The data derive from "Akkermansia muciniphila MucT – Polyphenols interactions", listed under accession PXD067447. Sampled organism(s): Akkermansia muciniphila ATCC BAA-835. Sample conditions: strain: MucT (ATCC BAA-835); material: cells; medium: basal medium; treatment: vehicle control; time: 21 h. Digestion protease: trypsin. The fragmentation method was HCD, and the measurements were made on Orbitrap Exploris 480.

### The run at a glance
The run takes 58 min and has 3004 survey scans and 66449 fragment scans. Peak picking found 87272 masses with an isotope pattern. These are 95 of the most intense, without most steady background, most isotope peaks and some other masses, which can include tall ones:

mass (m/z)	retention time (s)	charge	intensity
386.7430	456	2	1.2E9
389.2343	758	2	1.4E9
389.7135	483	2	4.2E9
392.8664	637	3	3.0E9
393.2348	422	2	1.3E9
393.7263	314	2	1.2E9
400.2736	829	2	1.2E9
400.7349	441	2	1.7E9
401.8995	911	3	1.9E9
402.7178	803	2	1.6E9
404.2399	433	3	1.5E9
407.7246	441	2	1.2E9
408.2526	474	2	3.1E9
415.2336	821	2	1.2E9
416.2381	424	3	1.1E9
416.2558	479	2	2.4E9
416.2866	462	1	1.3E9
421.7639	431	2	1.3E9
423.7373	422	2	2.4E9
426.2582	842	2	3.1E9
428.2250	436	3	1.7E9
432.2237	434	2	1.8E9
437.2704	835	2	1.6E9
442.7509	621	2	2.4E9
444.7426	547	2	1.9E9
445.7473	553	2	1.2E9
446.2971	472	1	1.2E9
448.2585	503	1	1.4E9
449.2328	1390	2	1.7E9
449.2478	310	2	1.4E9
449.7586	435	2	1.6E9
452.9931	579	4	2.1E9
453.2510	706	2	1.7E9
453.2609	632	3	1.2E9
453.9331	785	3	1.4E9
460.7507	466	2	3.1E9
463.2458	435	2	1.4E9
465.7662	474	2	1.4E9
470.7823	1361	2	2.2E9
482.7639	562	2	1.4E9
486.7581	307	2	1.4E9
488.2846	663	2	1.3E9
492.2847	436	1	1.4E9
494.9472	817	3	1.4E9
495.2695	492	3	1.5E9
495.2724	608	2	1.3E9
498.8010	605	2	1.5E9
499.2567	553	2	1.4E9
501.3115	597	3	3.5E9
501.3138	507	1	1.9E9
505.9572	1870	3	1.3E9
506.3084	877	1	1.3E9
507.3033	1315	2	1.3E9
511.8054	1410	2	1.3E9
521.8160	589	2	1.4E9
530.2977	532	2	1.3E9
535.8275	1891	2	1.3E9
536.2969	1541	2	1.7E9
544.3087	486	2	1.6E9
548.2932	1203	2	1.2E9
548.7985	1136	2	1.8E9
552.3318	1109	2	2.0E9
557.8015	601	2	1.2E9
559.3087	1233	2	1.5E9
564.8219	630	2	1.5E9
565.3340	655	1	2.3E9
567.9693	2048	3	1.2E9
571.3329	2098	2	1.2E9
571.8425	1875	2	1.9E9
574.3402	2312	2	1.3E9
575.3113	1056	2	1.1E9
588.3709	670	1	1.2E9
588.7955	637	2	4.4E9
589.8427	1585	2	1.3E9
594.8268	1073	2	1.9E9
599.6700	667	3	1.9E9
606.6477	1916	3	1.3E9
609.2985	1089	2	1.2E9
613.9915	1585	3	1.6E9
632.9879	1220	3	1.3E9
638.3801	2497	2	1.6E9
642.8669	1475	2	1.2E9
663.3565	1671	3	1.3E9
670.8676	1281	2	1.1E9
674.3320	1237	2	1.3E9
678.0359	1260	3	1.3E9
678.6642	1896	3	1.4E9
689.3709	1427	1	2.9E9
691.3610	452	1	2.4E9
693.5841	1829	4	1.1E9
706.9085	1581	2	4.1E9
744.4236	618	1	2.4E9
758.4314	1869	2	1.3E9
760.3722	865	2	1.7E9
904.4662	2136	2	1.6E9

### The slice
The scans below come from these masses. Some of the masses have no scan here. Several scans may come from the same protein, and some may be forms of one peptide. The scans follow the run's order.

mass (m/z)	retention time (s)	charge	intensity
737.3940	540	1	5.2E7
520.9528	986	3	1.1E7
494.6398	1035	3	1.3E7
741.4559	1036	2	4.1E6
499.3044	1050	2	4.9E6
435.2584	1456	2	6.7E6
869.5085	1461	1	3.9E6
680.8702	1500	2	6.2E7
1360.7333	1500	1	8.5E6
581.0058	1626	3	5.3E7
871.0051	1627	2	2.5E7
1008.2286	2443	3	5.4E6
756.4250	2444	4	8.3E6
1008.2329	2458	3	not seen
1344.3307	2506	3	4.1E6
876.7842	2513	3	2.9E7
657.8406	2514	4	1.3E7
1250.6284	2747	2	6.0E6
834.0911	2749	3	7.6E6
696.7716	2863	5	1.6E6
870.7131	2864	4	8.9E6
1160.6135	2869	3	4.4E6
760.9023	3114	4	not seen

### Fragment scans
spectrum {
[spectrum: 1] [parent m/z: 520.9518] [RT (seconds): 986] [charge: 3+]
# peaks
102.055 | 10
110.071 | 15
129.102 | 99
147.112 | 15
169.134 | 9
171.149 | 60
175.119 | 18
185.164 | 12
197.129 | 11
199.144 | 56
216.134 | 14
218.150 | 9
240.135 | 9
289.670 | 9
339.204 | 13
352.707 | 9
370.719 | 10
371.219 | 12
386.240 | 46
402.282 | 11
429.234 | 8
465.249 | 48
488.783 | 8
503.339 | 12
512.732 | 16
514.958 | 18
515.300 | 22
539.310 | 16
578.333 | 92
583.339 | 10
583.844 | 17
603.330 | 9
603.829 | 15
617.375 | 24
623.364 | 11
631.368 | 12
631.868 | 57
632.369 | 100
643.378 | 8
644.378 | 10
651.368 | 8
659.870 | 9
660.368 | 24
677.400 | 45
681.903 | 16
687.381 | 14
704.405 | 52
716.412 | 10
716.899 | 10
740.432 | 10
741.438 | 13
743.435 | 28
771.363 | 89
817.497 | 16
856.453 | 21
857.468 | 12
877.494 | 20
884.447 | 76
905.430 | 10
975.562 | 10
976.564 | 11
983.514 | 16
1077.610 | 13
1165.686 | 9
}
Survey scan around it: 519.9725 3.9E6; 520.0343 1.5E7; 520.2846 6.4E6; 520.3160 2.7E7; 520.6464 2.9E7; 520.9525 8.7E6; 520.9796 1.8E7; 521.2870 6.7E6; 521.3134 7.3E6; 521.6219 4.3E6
Peak assignments: y1 at 147.11; y4 at 465.25; y5 at 578.33; y5++ at 289.67; y6 at 677.40; y6++ at 339.20; b7 at 771.36; b8 at 884.45; b9 at 983.51; y1-H2O at 129.10; y6-NH3 at 660.37; a8 at 856.45; E immonium at 102.06
Matches:
  LREEEGGLVLCSKK - 90%

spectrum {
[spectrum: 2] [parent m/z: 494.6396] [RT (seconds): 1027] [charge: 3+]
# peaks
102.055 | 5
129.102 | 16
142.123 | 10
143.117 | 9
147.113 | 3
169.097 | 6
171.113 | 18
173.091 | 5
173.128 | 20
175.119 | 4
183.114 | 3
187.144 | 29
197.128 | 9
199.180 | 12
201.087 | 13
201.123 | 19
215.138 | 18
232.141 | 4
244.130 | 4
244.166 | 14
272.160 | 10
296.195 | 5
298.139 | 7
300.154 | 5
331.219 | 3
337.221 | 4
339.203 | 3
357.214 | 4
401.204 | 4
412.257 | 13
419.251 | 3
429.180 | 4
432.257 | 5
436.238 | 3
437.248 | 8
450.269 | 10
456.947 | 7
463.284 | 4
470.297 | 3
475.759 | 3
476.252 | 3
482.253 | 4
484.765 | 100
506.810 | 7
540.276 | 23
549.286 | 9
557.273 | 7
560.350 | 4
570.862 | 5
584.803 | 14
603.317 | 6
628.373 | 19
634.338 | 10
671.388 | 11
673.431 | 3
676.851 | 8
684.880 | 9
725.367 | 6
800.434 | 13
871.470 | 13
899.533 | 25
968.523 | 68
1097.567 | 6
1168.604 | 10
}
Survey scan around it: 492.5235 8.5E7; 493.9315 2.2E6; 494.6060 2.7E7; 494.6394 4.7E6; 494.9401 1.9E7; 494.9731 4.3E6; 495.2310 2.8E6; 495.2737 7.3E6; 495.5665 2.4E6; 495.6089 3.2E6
Peak assignments: y1 at 175.12; y3 at 432.26; y4 at 560.35; y5 at 673.43; y5++ at 337.22; y7 at 899.53; y7++ at 450.27; y8++ at 506.81; y9++ at 570.86; y10++ at 628.37; y10+++ at 419.25; y11+++ at 456.95; b4 at 470.30; a2 at 199.18; E immonium at 102.06
Matches:
  LLDKLPEIKKER - 90%

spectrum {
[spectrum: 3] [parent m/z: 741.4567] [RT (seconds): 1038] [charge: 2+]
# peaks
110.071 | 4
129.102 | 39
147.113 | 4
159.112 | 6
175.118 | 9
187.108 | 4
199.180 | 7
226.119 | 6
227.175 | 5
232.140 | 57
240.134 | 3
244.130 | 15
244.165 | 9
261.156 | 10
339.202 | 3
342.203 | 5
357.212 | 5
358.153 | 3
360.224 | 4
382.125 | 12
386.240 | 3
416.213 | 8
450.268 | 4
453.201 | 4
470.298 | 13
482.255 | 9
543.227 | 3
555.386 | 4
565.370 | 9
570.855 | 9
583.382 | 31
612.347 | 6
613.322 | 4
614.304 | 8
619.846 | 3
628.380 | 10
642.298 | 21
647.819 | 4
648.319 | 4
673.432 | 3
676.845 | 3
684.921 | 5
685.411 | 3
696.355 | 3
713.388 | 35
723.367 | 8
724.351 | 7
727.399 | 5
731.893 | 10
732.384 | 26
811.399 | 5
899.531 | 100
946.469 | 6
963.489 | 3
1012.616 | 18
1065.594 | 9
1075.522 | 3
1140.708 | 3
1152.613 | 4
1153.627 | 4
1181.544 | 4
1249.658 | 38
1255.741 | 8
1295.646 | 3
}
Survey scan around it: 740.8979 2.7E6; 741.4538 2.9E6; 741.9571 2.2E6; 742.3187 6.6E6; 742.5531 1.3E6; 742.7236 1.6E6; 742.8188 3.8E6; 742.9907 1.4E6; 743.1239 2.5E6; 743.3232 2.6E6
Same neutral mass as scan 2, in a different charge state and at about the same time. Shared peaks include scan 2's b4, y1, y5, y7, y7++, y9++ and y10++.
Peak assignments: y1 at 175.12; y5 at 673.43; y7 at 899.53; y7++ at 450.27; y8 at 1012.62; y9 at 1140.71; y9++ at 570.86; y10 at 1255.74; y10++ at 628.38; y11++ at 684.92; b2 at 227.18; b3 at 342.20; b4 at 470.30; b5 at 583.38; b5-H2O at 565.37; a2 at 199.18; a5 at 555.39; int. LDK at 357.21; int. KKE at 386.24
Matches:
  LLDKLPEIKKER - 99%

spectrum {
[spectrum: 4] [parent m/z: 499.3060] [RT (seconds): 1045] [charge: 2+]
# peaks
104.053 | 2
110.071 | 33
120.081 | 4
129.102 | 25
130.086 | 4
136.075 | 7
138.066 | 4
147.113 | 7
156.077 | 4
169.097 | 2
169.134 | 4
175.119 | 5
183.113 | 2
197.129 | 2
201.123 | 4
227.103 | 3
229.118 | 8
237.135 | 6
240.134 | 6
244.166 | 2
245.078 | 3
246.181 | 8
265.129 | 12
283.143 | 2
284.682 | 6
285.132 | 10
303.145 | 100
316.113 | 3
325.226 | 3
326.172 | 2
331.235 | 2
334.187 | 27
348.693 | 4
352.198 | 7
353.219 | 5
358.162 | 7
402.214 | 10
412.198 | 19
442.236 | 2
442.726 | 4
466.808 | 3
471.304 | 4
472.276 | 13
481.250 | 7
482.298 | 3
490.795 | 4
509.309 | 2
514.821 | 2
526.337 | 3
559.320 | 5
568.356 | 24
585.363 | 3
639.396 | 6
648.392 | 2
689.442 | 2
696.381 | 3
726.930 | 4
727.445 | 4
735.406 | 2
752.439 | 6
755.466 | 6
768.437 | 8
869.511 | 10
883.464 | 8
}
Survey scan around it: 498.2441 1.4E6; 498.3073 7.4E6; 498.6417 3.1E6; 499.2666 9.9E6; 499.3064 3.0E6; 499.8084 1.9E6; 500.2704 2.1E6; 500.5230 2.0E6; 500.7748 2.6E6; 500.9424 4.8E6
Peak assignments: y1 at 147.11; y2 at 246.18; y4 at 472.28; y5 at 585.36; y7 at 755.47; y8 at 869.51; b5 at 526.34; b7 at 752.44; y1-H2O at 129.10; y1-NH3 at 130.09; b3-NH3 at 283.14; b5-NH3 at 509.31; b7-NH3 at 735.41; prec-NH3++ at 490.80
Matches:
  KNGLLPEVK - 90%

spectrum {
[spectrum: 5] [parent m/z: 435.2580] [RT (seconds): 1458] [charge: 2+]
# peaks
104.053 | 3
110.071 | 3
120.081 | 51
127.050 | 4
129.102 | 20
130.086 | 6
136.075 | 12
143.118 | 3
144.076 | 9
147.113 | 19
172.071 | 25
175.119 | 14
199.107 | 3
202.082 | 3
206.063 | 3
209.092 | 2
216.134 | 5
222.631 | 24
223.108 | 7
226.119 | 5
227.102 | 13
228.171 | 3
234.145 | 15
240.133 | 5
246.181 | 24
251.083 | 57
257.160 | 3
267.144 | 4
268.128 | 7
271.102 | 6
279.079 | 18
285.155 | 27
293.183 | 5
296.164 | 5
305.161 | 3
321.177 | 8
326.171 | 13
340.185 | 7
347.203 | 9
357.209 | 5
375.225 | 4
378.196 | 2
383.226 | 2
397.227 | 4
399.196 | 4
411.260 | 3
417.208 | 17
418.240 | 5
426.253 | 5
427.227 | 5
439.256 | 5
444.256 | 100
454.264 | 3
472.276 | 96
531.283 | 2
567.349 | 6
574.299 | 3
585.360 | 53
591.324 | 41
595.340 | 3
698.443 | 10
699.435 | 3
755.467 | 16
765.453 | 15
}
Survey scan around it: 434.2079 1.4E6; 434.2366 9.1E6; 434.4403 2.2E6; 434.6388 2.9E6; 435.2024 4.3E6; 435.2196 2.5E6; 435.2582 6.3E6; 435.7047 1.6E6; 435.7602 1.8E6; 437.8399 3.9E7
Compared with scan 4, this peptide measures about 128.10 Da lighter. The peaks in common include that scan's y1, y2, y4, y5 and y7.
Peak assignments: y1 at 147.11; y2 at 246.18; y3 at 375.23; y4 at 472.28; y5 at 585.36; y5++ at 293.18; y6 at 698.44; y7 at 755.47; b2 at 172.07; b3 at 285.16; y1-H2O at 129.10; y1-NH3 at 130.09; y2-H2O at 228.17; y3-H2O at 357.21; y4-H2O at 454.26; y5-H2O at 567.35; b3-H2O at 267.14; b3-NH3 at 268.13; a2 at 144.08; a3 at 257.16; prec-H2O++ at 426.25; int. PEV at 326.17; int. LPE at 340.19; int. LPEV at 439.26
Matches:
  NGLLPEVK - 99%

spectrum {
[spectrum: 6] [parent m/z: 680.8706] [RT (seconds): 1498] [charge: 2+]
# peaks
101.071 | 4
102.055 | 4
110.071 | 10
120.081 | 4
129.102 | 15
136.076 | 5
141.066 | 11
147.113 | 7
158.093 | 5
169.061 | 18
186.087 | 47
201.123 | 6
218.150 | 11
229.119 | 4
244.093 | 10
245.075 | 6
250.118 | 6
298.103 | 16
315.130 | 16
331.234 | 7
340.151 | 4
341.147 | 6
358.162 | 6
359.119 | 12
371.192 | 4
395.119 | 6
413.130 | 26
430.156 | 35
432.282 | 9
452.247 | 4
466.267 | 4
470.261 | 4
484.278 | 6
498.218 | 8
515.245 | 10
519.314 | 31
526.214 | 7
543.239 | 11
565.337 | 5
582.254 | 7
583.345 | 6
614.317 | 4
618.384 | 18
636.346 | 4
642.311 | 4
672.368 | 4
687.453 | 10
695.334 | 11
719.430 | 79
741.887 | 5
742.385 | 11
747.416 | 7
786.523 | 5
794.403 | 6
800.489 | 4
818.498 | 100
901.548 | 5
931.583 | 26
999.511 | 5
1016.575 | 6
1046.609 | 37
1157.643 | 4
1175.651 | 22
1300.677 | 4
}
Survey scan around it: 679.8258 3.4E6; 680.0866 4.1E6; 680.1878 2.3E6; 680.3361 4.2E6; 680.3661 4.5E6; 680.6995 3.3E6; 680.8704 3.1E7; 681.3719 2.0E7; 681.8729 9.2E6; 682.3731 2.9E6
Peak assignments: y1 at 147.11; y2 at 218.15; y3 at 331.23; y4 at 432.28; y5 at 519.31; y6 at 618.38; y7 at 719.43; y8 at 818.50; y9 at 931.58; y10 at 1046.61; y11 at 1175.65; b2 at 186.09; b3 at 315.13; b4 at 430.16; b5 at 543.24; b6 at 642.31; y1-H2O at 129.10; y2-NH3 at 201.12; y8-H2O at 800.49; y11-H2O at 1157.64; y12-H2O++ at 636.35; b2-NH3 at 169.06; b3-NH3 at 298.10; b4-NH3 at 413.13; b5-NH3 at 526.21; a2 at 158.09; a5 at 515.25; a6 at 614.32; int. DI at 229.12; int. NE at 244.09; int. ED at 245.08; int. EDI-H2O at 340.15; int. EDI at 358.16; int. NED at 359.12; E immonium at 102.06
Matches:
  ANEDIVTVSTIAK - 99%

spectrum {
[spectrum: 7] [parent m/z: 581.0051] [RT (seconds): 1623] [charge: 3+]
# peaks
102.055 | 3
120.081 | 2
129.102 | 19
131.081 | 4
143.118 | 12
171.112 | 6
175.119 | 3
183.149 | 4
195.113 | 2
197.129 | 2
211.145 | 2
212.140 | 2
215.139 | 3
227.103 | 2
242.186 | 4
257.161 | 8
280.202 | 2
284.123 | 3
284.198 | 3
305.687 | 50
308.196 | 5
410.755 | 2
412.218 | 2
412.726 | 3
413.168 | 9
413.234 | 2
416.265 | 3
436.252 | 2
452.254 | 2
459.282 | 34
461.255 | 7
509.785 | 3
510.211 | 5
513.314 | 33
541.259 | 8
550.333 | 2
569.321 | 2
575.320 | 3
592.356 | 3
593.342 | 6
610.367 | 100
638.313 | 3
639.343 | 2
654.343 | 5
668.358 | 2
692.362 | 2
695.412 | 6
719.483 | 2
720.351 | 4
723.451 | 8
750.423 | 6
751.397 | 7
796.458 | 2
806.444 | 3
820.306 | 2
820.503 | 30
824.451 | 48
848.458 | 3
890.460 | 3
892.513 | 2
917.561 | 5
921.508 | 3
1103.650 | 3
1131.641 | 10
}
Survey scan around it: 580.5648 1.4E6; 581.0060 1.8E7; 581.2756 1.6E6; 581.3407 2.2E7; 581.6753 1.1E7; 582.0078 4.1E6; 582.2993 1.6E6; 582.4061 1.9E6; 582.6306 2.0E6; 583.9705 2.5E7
Peak assignments: y1 at 175.12; y4 at 416.27; y5 at 513.31; y5++ at 257.16; y6 at 610.37; y6++ at 305.69; y7 at 723.45; y8 at 820.50; y8++ at 410.76; y9 at 917.56; y9++ at 459.28; b2 at 171.11; b3 at 284.20; b7 at 695.41; b8 at 824.45; b8++ at 412.73; b9 at 921.51; b9++ at 461.26; b10++ at 509.79; b11 at 1131.64; y6-NH3 at 593.34; b8-H2O at 806.44; b9-H2O++ at 452.25; a2 at 143.12; a8 at 796.46; a11 at 1103.65; int. PL-CO at 183.15; int. PP at 195.11; int. PL at 211.15; int. EP at 227.10; int. LK at 242.19; int. PGE at 284.12; int. PPL at 308.20; int. KPGE at 412.22; int. PGEE at 413.17; int. PPGAI at 436.25; E immonium at 102.06
Matches:
  GLLKPGEEPPLPPGAIR - 99%

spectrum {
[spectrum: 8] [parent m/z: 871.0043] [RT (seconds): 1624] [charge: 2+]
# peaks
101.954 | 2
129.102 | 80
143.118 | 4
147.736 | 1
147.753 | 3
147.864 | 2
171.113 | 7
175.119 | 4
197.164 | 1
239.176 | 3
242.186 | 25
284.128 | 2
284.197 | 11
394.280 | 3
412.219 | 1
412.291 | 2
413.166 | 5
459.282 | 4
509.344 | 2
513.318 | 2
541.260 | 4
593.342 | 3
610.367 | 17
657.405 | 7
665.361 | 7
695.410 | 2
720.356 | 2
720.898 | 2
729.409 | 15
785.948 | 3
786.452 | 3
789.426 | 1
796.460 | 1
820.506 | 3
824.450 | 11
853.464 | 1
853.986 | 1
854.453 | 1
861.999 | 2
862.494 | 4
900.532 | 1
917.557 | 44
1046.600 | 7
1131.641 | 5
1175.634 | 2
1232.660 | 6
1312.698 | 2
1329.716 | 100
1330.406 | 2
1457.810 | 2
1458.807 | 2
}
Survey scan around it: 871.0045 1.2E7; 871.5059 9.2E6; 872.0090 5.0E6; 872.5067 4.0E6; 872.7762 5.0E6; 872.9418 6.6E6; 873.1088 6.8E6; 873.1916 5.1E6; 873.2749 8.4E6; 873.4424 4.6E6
Same neutral mass as scan 7, in a different charge state and at about the same time. Shared peaks include scan 7's b8, b11, y1, y5, y6, y8, y9 and y9++.
Peak assignments: y1 at 175.12; y5 at 513.32; y6 at 610.37; y8 at 820.51; y9 at 917.56; y9++ at 459.28; y10 at 1046.60; y11 at 1175.63; y12 at 1232.66; y13 at 1329.72; y13++ at 665.36; y14 at 1457.81; y14++ at 729.41; y15++ at 785.95; b2 at 171.11; b3 at 284.20; b4 at 412.29; b5 at 509.34; b7 at 695.41; b8 at 824.45; b11 at 1131.64; y6-NH3 at 593.34; y9-NH3 at 900.53; y13-NH3 at 1312.70; y14-NH3++ at 720.90; b4-H2O at 394.28; a2 at 143.12; a8 at 796.46; prec-H2O++ at 862.00; prec-NH3++ at 862.49; int. LK at 242.19; int. KPGE at 412.22; int. PGEE at 413.17; y15++ 13C at 786.45; y14 13C at 1458.81
Matches:
  GLLKPGEEPPLPPGAIR - 99%

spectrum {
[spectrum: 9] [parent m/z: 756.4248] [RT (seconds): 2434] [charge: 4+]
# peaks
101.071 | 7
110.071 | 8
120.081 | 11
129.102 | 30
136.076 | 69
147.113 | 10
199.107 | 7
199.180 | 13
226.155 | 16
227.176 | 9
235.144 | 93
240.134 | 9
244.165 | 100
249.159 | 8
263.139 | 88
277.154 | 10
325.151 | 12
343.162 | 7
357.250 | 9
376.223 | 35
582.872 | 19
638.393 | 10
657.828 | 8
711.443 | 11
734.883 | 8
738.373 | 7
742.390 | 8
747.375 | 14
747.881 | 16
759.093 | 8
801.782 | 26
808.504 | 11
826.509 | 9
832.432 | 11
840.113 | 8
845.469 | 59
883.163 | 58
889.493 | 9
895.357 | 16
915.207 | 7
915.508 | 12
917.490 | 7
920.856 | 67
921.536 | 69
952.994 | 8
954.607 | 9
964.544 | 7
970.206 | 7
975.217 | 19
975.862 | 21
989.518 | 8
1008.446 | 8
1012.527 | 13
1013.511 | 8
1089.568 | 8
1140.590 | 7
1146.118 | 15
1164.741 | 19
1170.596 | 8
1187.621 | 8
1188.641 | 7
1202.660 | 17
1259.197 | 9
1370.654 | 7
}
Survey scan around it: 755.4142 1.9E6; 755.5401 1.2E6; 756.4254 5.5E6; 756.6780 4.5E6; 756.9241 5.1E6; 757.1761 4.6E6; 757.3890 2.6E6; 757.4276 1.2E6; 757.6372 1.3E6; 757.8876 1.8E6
Peak assignments: y1 at 147.11; y2 at 244.17; y3 at 357.25; y8 at 826.51; y9 at 954.61; y11 at 1164.74; y11++ at 582.87; y16++ at 889.49; y20+++ at 759.09; y21+++ at 801.78; y22+++ at 845.47; y23+++ at 883.16; y24+++ at 920.86; y25+++ at 975.22; b2 at 263.14; b3 at 376.22; y1-H2O at 129.10; y2-H2O at 226.16; y8-H2O at 808.50; y12-NH3++ at 638.39; y22-NH3++ at 1259.20; a2 at 235.14; int. LL-CO at 199.18; int. LL at 227.18; int. YL-CO at 249.16; int. YL at 277.15; int. VNE-H2O at 325.15; int. VNE at 343.16; Q immonium at 101.07; Y immonium at 136.08
Matches:
  VYLLMQQNRVNELEQPLKEGVALLPK - 99%

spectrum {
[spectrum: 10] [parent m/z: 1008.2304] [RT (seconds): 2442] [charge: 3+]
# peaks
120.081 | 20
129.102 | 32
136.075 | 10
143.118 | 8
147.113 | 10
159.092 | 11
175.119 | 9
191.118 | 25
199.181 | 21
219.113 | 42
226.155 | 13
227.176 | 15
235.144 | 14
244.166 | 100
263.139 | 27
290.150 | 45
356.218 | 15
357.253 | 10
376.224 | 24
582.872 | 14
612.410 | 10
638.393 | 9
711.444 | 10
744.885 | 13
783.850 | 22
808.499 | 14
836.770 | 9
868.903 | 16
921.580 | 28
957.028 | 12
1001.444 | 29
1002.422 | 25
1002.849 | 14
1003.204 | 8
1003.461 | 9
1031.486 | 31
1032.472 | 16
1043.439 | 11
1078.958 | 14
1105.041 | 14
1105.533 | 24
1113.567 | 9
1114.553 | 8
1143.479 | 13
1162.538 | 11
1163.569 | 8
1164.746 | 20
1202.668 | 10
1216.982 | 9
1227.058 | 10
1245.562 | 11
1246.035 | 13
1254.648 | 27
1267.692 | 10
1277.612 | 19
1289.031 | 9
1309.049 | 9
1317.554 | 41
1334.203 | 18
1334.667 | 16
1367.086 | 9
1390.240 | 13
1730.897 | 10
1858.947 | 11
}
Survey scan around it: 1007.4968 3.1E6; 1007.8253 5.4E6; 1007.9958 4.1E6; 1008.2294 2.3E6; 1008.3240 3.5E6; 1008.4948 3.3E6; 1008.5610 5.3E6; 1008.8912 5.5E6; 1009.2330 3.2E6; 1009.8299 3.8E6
The same neutral mass as scan 9, in a different charge state and at about the same time. Recurring here: that scan's b2, b3, y1, y2, y3, y11 and y11++.
Peak assignments: y1 at 147.11; y2 at 244.17; y3 at 357.25; y11 at 1164.75; y11++ at 582.87; y22++ at 1267.69; b2 at 263.14; b3 at 376.22; b12++ at 744.89; b14 at 1730.90; b15 at 1858.95; y1-H2O at 129.10; y2-H2O at 226.16; y8-H2O at 808.50; y12-NH3++ at 638.39; a2 at 235.14; Y immonium at 136.08
Matches:
  VYLLMQQNRVNELEQPLKEGVALLPK - 90%

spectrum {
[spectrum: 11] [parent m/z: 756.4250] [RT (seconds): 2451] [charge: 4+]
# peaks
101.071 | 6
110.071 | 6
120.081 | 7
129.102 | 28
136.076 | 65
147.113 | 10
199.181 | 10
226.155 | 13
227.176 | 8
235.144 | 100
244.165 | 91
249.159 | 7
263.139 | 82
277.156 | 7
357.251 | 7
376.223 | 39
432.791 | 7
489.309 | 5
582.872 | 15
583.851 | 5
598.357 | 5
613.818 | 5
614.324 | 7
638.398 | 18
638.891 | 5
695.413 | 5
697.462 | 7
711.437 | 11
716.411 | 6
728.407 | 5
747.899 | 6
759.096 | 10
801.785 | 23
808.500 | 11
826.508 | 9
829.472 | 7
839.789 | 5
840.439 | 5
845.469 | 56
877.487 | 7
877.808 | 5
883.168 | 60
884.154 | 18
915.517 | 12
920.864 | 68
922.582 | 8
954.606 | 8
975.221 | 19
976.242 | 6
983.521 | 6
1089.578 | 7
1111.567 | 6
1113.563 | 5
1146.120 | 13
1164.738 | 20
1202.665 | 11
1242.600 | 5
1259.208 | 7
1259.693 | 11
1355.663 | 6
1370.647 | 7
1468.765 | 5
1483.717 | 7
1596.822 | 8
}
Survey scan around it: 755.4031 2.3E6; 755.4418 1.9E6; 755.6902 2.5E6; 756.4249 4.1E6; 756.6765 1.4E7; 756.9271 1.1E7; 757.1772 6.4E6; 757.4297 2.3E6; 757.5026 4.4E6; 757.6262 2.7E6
Same precursor as scan 9 and at about the same time. The peaks in common include scan 9's y11, y11++, y20+++, y21+++, y22+++, y23+++, y24+++ and y25+++.
Peak assignments: y1 at 147.11; y2 at 244.17; y3 at 357.25; y7 at 697.46; y8 at 826.51; y9 at 954.61; y11 at 1164.74; y11++ at 582.87; y19+++ at 716.41; y20+++ at 759.10; y21+++ at 801.79; y22+++ at 845.47; y23+++ at 883.17; y24+++ at 920.86; y25+++ at 975.22; b2 at 263.14; b3 at 376.22; b4 at 489.31; y1-H2O at 129.10; y2-H2O at 226.16; y8-H2O at 808.50; y12-NH3++ at 638.40; a2 at 235.14; int. LL-CO at 199.18; int. LL at 227.18; int. YL-CO at 249.16; int. YL at 277.16; Q immonium at 101.07; Y immonium at 136.08
Matches:
  VYLLMQQNRVNELEQPLKEGVALLPK - 99%

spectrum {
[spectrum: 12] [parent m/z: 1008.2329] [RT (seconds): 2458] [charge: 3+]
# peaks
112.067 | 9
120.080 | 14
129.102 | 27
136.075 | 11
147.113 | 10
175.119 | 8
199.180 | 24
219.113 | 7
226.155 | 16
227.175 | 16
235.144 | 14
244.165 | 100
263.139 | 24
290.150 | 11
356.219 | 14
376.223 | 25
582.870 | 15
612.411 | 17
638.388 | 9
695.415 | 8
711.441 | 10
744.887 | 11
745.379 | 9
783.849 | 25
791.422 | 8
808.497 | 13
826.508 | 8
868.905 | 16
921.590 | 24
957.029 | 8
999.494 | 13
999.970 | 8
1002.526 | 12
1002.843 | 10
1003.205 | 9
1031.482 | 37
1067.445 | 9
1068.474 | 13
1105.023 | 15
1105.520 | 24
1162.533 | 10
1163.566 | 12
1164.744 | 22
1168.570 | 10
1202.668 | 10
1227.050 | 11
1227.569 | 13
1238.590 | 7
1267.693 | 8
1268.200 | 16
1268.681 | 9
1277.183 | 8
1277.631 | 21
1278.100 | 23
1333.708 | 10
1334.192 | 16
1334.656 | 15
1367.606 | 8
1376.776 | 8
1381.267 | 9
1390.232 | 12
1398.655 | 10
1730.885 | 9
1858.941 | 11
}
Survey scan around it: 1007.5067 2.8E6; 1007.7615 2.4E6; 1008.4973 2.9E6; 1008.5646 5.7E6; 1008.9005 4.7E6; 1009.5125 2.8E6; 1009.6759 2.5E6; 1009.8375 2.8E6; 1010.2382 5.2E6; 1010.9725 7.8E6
The same neutral mass as scan 11, at another charge and at about the same time. Shared peaks include that scan's b2, b3, y1, y2, y8, y11 and y11++.
Peak assignments: y1 at 147.11; y2 at 244.17; y8 at 826.51; y11 at 1164.74; y11++ at 582.87; y22++ at 1267.69; b2 at 263.14; b3 at 376.22; b12++ at 744.89; b14 at 1730.89; b15 at 1858.94; b22++ at 1277.18; b23++ at 1333.71; y1-H2O at 129.10; y2-H2O at 226.16; y8-H2O at 808.50; y12-NH3++ at 638.39; b22-NH3++ at 1268.68; b24-H2O++ at 1381.27; a2 at 235.14; Y immonium at 136.08; y22++ 13C at 1268.20
Matches:
  VYLLMQQNRVNELEQPLKEGVALLPK - 90%

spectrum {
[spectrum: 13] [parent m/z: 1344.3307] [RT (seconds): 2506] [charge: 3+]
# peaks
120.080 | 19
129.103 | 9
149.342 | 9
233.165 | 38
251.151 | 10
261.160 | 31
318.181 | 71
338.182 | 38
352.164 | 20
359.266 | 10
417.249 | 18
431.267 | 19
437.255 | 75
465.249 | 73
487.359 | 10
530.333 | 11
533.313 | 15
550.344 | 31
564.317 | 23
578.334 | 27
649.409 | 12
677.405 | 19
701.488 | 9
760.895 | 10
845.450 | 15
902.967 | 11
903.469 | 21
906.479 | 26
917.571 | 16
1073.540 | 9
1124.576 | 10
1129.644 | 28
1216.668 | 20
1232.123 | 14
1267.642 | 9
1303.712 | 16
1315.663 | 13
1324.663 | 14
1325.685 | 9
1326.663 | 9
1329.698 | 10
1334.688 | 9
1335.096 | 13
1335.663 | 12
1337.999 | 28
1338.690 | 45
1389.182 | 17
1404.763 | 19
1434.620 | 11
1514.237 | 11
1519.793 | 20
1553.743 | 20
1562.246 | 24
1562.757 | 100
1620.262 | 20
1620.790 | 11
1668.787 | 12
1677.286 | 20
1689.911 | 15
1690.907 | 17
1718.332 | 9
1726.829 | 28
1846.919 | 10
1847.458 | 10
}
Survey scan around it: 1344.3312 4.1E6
Peak assignments: y3 at 359.27; y4 at 487.36; y6 at 701.49; y8 at 917.57; y10 at 1129.64; y11 at 1216.67; y12 at 1303.71; y13 at 1404.76; y14 at 1519.79; y16 at 1689.91; y16++ at 845.45; y17++ at 902.97; y21++ at 1124.58; y23++ at 1232.12; y24++ at 1267.64; y25++ at 1324.66; y26++ at 1389.18; y28++ at 1514.24; y29++ at 1562.76; y30++ at 1620.26; y31++ at 1677.29; y32++ at 1726.83; b2 at 261.16; b3 at 318.18; b4 at 465.25; b5 at 578.33; b6 at 677.41; b8 at 906.48; y1-H2O at 129.10; y25-H2O++ at 1315.66; y29-H2O++ at 1553.74; y31-NH3++ at 1668.79; y32-NH3++ at 1718.33; b10-NH3 at 1073.54; a2 at 233.17; a4 at 437.26; a5 at 550.34; a6 at 649.41; prec-H2O+++ at 1338.00; int. GFIV at 417.25; F immonium at 120.08; y17++ 13C at 903.47; y16 13C at 1690.91
Matches:
  LFGFIVNDPSYENASQTNN[Deamidated]IDGIDTSSPDSETLKVLK picked at isotope +1 - 40%
  LFGFIVNDPSYENASQTN[Deamidated]NIDGIDTSSPDSETLKVLK picked at isotope +1 - 40%
  LFGFIVNDPSYENASQ[Deamidated]TNNIDGIDTSSPDSETLKVLK picked at isotope +1 - 5%
  anything else - 15%

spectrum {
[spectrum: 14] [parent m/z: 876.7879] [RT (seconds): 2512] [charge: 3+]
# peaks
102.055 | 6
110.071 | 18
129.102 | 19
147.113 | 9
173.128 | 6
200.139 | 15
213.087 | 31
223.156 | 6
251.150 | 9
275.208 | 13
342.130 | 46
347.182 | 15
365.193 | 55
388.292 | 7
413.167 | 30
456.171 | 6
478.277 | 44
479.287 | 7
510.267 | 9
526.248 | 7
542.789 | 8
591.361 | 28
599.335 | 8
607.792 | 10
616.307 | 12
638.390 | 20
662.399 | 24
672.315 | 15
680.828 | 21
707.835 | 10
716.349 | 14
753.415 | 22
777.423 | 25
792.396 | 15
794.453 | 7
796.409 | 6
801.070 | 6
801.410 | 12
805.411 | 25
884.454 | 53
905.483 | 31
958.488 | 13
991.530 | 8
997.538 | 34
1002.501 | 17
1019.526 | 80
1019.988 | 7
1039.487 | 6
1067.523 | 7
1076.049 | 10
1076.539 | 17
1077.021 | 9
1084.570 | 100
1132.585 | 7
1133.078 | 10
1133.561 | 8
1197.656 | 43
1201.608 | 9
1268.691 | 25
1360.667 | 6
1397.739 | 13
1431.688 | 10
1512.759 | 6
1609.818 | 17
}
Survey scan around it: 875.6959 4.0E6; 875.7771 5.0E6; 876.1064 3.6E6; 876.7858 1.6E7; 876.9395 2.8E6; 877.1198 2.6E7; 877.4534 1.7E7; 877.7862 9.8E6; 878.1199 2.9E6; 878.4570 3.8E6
Peak assignments: y1 at 147.11; y2 at 275.21; y3 at 388.29; y5 at 638.39; y6 at 753.42; y7 at 884.45; y8 at 997.54; y9 at 1084.57; y9++ at 542.79; y10 at 1197.66; y10++ at 599.34; y11 at 1268.69; y12 at 1397.74; y13 at 1512.76; y14 at 1609.82; y14++ at 805.41; y20++ at 1132.59; y21+++ at 801.07; b3 at 365.19; b4 at 478.28; b5 at 591.36; b6 at 662.40; b7 at 777.42; b8 at 905.48; b9 at 1019.53; b9++ at 510.27; b11++ at 616.31; b12++ at 680.83; b13 at 1431.69; b13++ at 716.35; y1-H2O at 129.10; y14-H2O++ at 796.41; y19-NH3++ at 1067.52; b3-H2O at 347.18; b9-NH3 at 1002.50; b11-NH3++ at 607.79; b12-NH3++ at 672.32; b13-NH3++ at 707.84; a2 at 200.14; a9 at 991.53; int. PD at 213.09; int. IH-CO at 223.16; int. IH at 251.15; int. PDE at 342.13; int. PDEA at 413.17; int. NPDE at 456.17; int. PDEAL at 526.25; E immonium at 102.06; H immonium at 110.07; y21+++ 13C at 801.41; y20++ 13C at 1133.08
Matches:
  NIHILADQNPDEALSIMDSYLKK - 99%

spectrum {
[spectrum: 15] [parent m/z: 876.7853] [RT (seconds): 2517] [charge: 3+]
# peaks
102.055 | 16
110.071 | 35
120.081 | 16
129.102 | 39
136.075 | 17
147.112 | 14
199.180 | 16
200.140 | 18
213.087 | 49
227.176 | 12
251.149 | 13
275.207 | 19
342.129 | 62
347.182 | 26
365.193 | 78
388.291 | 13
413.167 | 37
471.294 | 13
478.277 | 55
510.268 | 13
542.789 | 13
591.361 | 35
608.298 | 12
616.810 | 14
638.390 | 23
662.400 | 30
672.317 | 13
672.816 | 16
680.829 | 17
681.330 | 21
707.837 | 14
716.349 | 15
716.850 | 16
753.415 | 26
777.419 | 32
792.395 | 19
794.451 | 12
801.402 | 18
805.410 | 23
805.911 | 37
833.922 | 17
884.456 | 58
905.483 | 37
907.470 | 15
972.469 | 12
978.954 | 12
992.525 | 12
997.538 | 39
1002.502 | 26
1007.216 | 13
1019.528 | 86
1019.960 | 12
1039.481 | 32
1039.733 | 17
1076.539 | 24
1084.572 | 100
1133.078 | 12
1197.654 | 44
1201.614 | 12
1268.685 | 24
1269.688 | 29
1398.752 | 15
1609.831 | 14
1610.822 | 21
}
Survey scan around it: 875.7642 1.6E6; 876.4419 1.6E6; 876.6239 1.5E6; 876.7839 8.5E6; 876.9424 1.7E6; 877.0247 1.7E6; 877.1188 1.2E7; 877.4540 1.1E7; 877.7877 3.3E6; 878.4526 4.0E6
The same precursor as scan 14 and at about the same time. Recurring here: that scan's y6, y7, y8, y9, y9++, y10, y11 and y14++.
Peak assignments: y1 at 147.11; y2 at 275.21; y3 at 388.29; y5 at 638.39; y6 at 753.42; y7 at 884.46; y8 at 997.54; y9 at 1084.57; y9++ at 542.79; y10 at 1197.65; y11 at 1268.69; y14++ at 805.41; b3 at 365.19; b4 at 478.28; b5 at 591.36; b6 at 662.40; b7 at 777.42; b8 at 905.48; b9 at 1019.53; b9++ at 510.27; b12++ at 680.83; b13++ at 716.35; y1-H2O at 129.10; b3-H2O at 347.18; b9-NH3 at 1002.50; b12-NH3++ at 672.32; b13-NH3++ at 707.84; a2 at 200.14; int. IL-CO at 199.18; int. PD at 213.09; int. IL at 227.18; int. IH at 251.15; int. PDE at 342.13; int. PDEA at 413.17; E immonium at 102.06; H immonium at 110.07; Y immonium at 136.08; b12-NH3++ 13C at 672.82; b12++ 13C at 681.33; b13++ 13C at 716.85; y14++ 13C at 805.91; y11 13C at 1269.69
Matches:
  NIHILADQNPDEALSIMDSYLKK - 99%

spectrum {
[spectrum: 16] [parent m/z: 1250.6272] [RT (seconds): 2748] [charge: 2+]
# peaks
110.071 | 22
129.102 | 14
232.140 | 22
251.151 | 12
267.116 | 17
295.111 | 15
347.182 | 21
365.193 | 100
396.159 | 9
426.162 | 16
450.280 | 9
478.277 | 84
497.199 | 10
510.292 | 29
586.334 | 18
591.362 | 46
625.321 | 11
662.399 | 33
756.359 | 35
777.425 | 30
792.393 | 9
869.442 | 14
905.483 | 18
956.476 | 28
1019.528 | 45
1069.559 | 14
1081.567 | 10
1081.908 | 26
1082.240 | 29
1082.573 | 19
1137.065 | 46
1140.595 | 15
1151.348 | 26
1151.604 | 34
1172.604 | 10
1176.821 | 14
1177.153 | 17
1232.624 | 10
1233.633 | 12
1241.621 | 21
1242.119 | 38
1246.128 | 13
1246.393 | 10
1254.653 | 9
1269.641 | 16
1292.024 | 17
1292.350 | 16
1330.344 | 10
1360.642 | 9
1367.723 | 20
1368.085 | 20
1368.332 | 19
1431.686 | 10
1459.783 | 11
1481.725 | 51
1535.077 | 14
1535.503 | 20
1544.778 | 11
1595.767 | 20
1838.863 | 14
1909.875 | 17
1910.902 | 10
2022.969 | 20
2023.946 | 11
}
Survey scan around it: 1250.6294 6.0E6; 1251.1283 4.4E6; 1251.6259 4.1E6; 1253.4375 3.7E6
Against scan 15, this peptide measures about 128.09 Da lighter. Shared peaks include that scan's b3, b4, b5, b6, b7, b8 and b9. Shifted by that mass: that scan's y5 to 510.29 (y4 here), y6 to 625.32 (y5 here), y7 to 756.36 (y6 here), y8 to 869.44 (y7 here), y9 to 956.48 (y8 here).
Peak assignments: y4 at 510.29; y5 at 625.32; y6 at 756.36; y7 at 869.44; y8 at 956.48; y9 at 1069.56; y10 at 1140.60; y11 at 1269.64; y13 at 1481.73; y14 at 1595.77; y16 at 1838.86; y17 at 1909.88; y18 at 2022.97; y20++ at 1137.07; b3 at 365.19; b4 at 478.28; b5 at 591.36; b6 at 662.40; b7 at 777.43; b8 at 905.48; b9 at 1019.53; b12 at 1360.64; b13 at 1431.69; b14 at 1544.78; y1-H2O at 129.10; b3-H2O at 347.18; a4 at 450.28; prec-H2O++ at 1241.62; prec-NH3++ at 1242.12; int. IH at 251.15; H immonium at 110.07
Matches:
  NIHILADQNPDEALSIMDSYLK - 99%

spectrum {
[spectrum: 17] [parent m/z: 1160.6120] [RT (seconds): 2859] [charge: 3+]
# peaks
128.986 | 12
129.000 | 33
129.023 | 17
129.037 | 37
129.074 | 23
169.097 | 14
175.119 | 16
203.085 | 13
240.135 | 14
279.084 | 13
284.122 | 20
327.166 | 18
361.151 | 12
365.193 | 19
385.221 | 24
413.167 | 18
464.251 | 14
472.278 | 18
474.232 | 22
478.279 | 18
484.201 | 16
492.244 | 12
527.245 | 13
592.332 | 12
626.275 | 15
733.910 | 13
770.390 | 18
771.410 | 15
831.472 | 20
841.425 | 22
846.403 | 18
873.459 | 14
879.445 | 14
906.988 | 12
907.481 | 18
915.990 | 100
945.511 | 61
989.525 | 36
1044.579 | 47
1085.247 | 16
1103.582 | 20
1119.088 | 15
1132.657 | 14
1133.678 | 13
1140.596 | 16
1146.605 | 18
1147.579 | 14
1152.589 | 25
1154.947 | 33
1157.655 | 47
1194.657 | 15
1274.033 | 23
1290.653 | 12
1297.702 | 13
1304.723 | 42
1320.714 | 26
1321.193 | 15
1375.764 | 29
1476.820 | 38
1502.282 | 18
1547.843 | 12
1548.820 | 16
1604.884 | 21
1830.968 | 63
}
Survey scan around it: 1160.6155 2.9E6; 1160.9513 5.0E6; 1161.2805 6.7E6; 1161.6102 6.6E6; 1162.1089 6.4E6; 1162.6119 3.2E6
Peak assignments: nothing assigned
Matches: unidentified

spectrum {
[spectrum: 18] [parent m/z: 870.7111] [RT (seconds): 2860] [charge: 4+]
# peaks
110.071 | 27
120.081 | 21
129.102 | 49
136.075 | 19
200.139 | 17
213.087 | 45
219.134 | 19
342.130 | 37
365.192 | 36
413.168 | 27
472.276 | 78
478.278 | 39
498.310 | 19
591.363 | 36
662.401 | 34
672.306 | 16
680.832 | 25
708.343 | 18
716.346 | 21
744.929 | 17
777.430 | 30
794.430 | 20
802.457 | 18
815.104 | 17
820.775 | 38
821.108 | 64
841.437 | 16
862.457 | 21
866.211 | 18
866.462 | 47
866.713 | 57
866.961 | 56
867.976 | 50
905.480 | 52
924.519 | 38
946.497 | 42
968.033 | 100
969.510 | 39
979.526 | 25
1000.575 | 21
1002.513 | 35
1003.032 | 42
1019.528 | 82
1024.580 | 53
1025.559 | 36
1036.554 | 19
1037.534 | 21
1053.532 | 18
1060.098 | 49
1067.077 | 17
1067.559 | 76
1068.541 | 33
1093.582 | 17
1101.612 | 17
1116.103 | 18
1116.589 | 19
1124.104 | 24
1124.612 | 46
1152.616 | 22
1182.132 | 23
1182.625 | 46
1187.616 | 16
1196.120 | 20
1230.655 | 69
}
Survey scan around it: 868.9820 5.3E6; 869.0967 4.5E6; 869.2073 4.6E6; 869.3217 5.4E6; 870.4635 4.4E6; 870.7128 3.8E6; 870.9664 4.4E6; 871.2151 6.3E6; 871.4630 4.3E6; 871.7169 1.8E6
Peak assignments: y4 at 472.28; y14++ at 802.46; y15++ at 867.98; y16++ at 924.52; y17++ at 968.03; y18++ at 1024.58; y19++ at 1060.10; y20++ at 1124.61; y21++ at 1182.13; y22++ at 1230.66; y22+++ at 820.78; b3 at 365.19; b4 at 478.28; b5 at 591.36; b6 at 662.40; b7 at 777.43; b8 at 905.48; b9 at 1019.53; b10 at 1116.59; b12++ at 680.83; b13++ at 716.35; y1-H2O at 129.10; y20-NH3++ at 1116.10; b9-NH3 at 1002.51; a2 at 200.14; prec-NH3++++ at 866.21; int. PD at 213.09; int. PDE at 342.13; int. PDEA at 413.17; H immonium at 110.07; Y immonium at 136.08; y22+++ 13C at 821.11; prec-NH3++++ 13C at 866.46; prec-NH3++++ 13C2 at 866.71; prec-NH3++++ 13C3 at 866.96; y21++ 13C at 1182.63
Matches:
  NIHILADQNPDEALSIMDSYLKKNGLLPEVK picked at isotope +1 - 99%

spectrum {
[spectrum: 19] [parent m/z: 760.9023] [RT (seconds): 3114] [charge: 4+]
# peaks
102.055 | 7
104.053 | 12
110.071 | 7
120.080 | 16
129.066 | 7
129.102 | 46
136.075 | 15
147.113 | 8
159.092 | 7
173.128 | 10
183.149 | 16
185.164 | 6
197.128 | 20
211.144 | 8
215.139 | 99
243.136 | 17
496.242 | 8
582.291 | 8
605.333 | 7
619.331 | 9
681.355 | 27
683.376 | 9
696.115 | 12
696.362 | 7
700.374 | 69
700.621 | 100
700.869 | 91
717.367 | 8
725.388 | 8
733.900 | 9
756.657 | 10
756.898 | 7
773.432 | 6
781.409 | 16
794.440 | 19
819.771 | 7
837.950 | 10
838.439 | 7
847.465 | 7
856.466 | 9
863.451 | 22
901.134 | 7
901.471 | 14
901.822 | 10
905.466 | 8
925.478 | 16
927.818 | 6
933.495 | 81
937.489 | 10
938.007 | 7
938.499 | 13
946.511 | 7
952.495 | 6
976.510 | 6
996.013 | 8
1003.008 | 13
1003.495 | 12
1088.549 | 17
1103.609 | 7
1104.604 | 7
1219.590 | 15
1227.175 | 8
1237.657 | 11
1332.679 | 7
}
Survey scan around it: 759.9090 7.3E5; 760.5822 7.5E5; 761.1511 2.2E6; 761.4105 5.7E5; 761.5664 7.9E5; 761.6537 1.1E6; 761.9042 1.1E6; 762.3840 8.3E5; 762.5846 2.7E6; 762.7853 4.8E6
Peak assignments: y1 at 147.11; y4 at 496.24; y6 at 681.36; y7 at 794.44; y8 at 925.48; y9 at 1088.55; y10 at 1219.59; y11 at 1332.68; y12++ at 717.37; y13++ at 781.41; y14++ at 837.95; y20++ at 1237.66; y21+++ at 863.45; y22+++ at 901.13; y23+++ at 933.50; y23++++ at 700.37; b2 at 243.14; b8 at 952.50; y1-H2O at 129.10; b10-NH3++ at 582.29; a1 at 102.06; a2 at 215.14; prec-NH3++++ at 756.66; int. IP-CO at 183.15; int. IP at 211.14; M immonium at 104.05; Y immonium at 136.08; W immonium at 159.09; y23++++ 13C at 700.62; y23++++ 13C2 at 700.87; y22+++ 13C at 901.47
Matches:
  EIPLNQEKVEWLKTIMYMLGKYGEK - 99%

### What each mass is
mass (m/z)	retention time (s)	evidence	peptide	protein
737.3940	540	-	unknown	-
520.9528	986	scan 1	LREEEGGLVLCSKK	Antitoxin SocA-like Panacea domain-containing protein (B2UMW1)
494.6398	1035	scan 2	LLDKLPEIKKER	Thioredoxin domain-containing protein (B2UL33)
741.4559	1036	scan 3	LLDKLPEIKKER	Thioredoxin domain-containing protein (B2UL33)
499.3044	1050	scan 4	KNGLLPEVK	Thioredoxin domain-containing protein (B2UL33)
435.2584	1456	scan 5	NGLLPEVK	Thioredoxin domain-containing protein (B2UL33)
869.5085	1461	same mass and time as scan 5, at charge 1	NGLLPEVK	Thioredoxin domain-containing protein (B2UL33)
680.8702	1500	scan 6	ANEDIVTVSTIAK	Antitoxin SocA-like Panacea domain-containing protein (B2UMW1)
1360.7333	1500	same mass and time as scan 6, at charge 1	ANEDIVTVSTIAK	Antitoxin SocA-like Panacea domain-containing protein (B2UMW1)
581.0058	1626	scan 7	GLLKPGEEPPLPPGAIR	Thioredoxin domain-containing protein (B2UL33)
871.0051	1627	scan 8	GLLKPGEEPPLPPGAIR	Thioredoxin domain-containing protein (B2UL33)
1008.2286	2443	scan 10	VYLLMQQNRVNELEQPLKEGVALLPK	Thioredoxin domain-containing protein (B2UL33)
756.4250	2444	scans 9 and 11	VYLLMQQNRVNELEQPLKEGVALLPK	Thioredoxin domain-containing protein (B2UL33)
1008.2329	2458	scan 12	VYLLMQQNRVNELEQPLKEGVALLPK	Thioredoxin domain-containing protein (B2UL33)
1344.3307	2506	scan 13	LFGFIVNDPSYENASQTNN[Deamidated]IDGIDTSSPDSETLKVLK picked at isotope +1 (uncertain)	Antitoxin SocA-like Panacea domain-containing protein (B2UMW1)
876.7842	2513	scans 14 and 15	NIHILADQNPDEALSIMDSYLKK	Thioredoxin domain-containing protein (B2UL33)
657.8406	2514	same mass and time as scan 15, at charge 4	NIHILADQNPDEALSIMDSYLKK	Thioredoxin domain-containing protein (B2UL33)
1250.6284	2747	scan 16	NIHILADQNPDEALSIMDSYLK	Thioredoxin domain-containing protein (B2UL33)
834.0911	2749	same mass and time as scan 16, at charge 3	NIHILADQNPDEALSIMDSYLK	Thioredoxin domain-containing protein (B2UL33)
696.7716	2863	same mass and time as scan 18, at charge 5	NIHILADQNPDEALSIMDSYLKKNGLLPEVK picked at isotope +1	Thioredoxin domain-containing protein (B2UL33)
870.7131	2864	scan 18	NIHILADQNPDEALSIMDSYLKKNGLLPEVK picked at isotope +1	Thioredoxin domain-containing protein (B2UL33)
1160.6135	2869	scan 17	unknown	-
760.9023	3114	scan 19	EIPLNQEKVEWLKTIMYMLGKYGEK	Antitoxin SocA-like Panacea domain-containing protein (B2UMW1)

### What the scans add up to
- Scans 1, 6, 13 and 19: 4 peptides of Antitoxin SocA-like Panacea domain-containing protein (Amuc_0327, B2UMW1). These scans cover residues 9-21, 84-122 and 124-160 of its 195 residues.
- Scans 2, 3, 4, 5, 7, 8, 9, 10, 11, 12, 14, 15, 16 and 18: 8 peptides of Thioredoxin domain-containing protein (Amuc_1484, B2UL33). These scans cover residues 226-256, 264-289 and 299-327 of its 339 residues.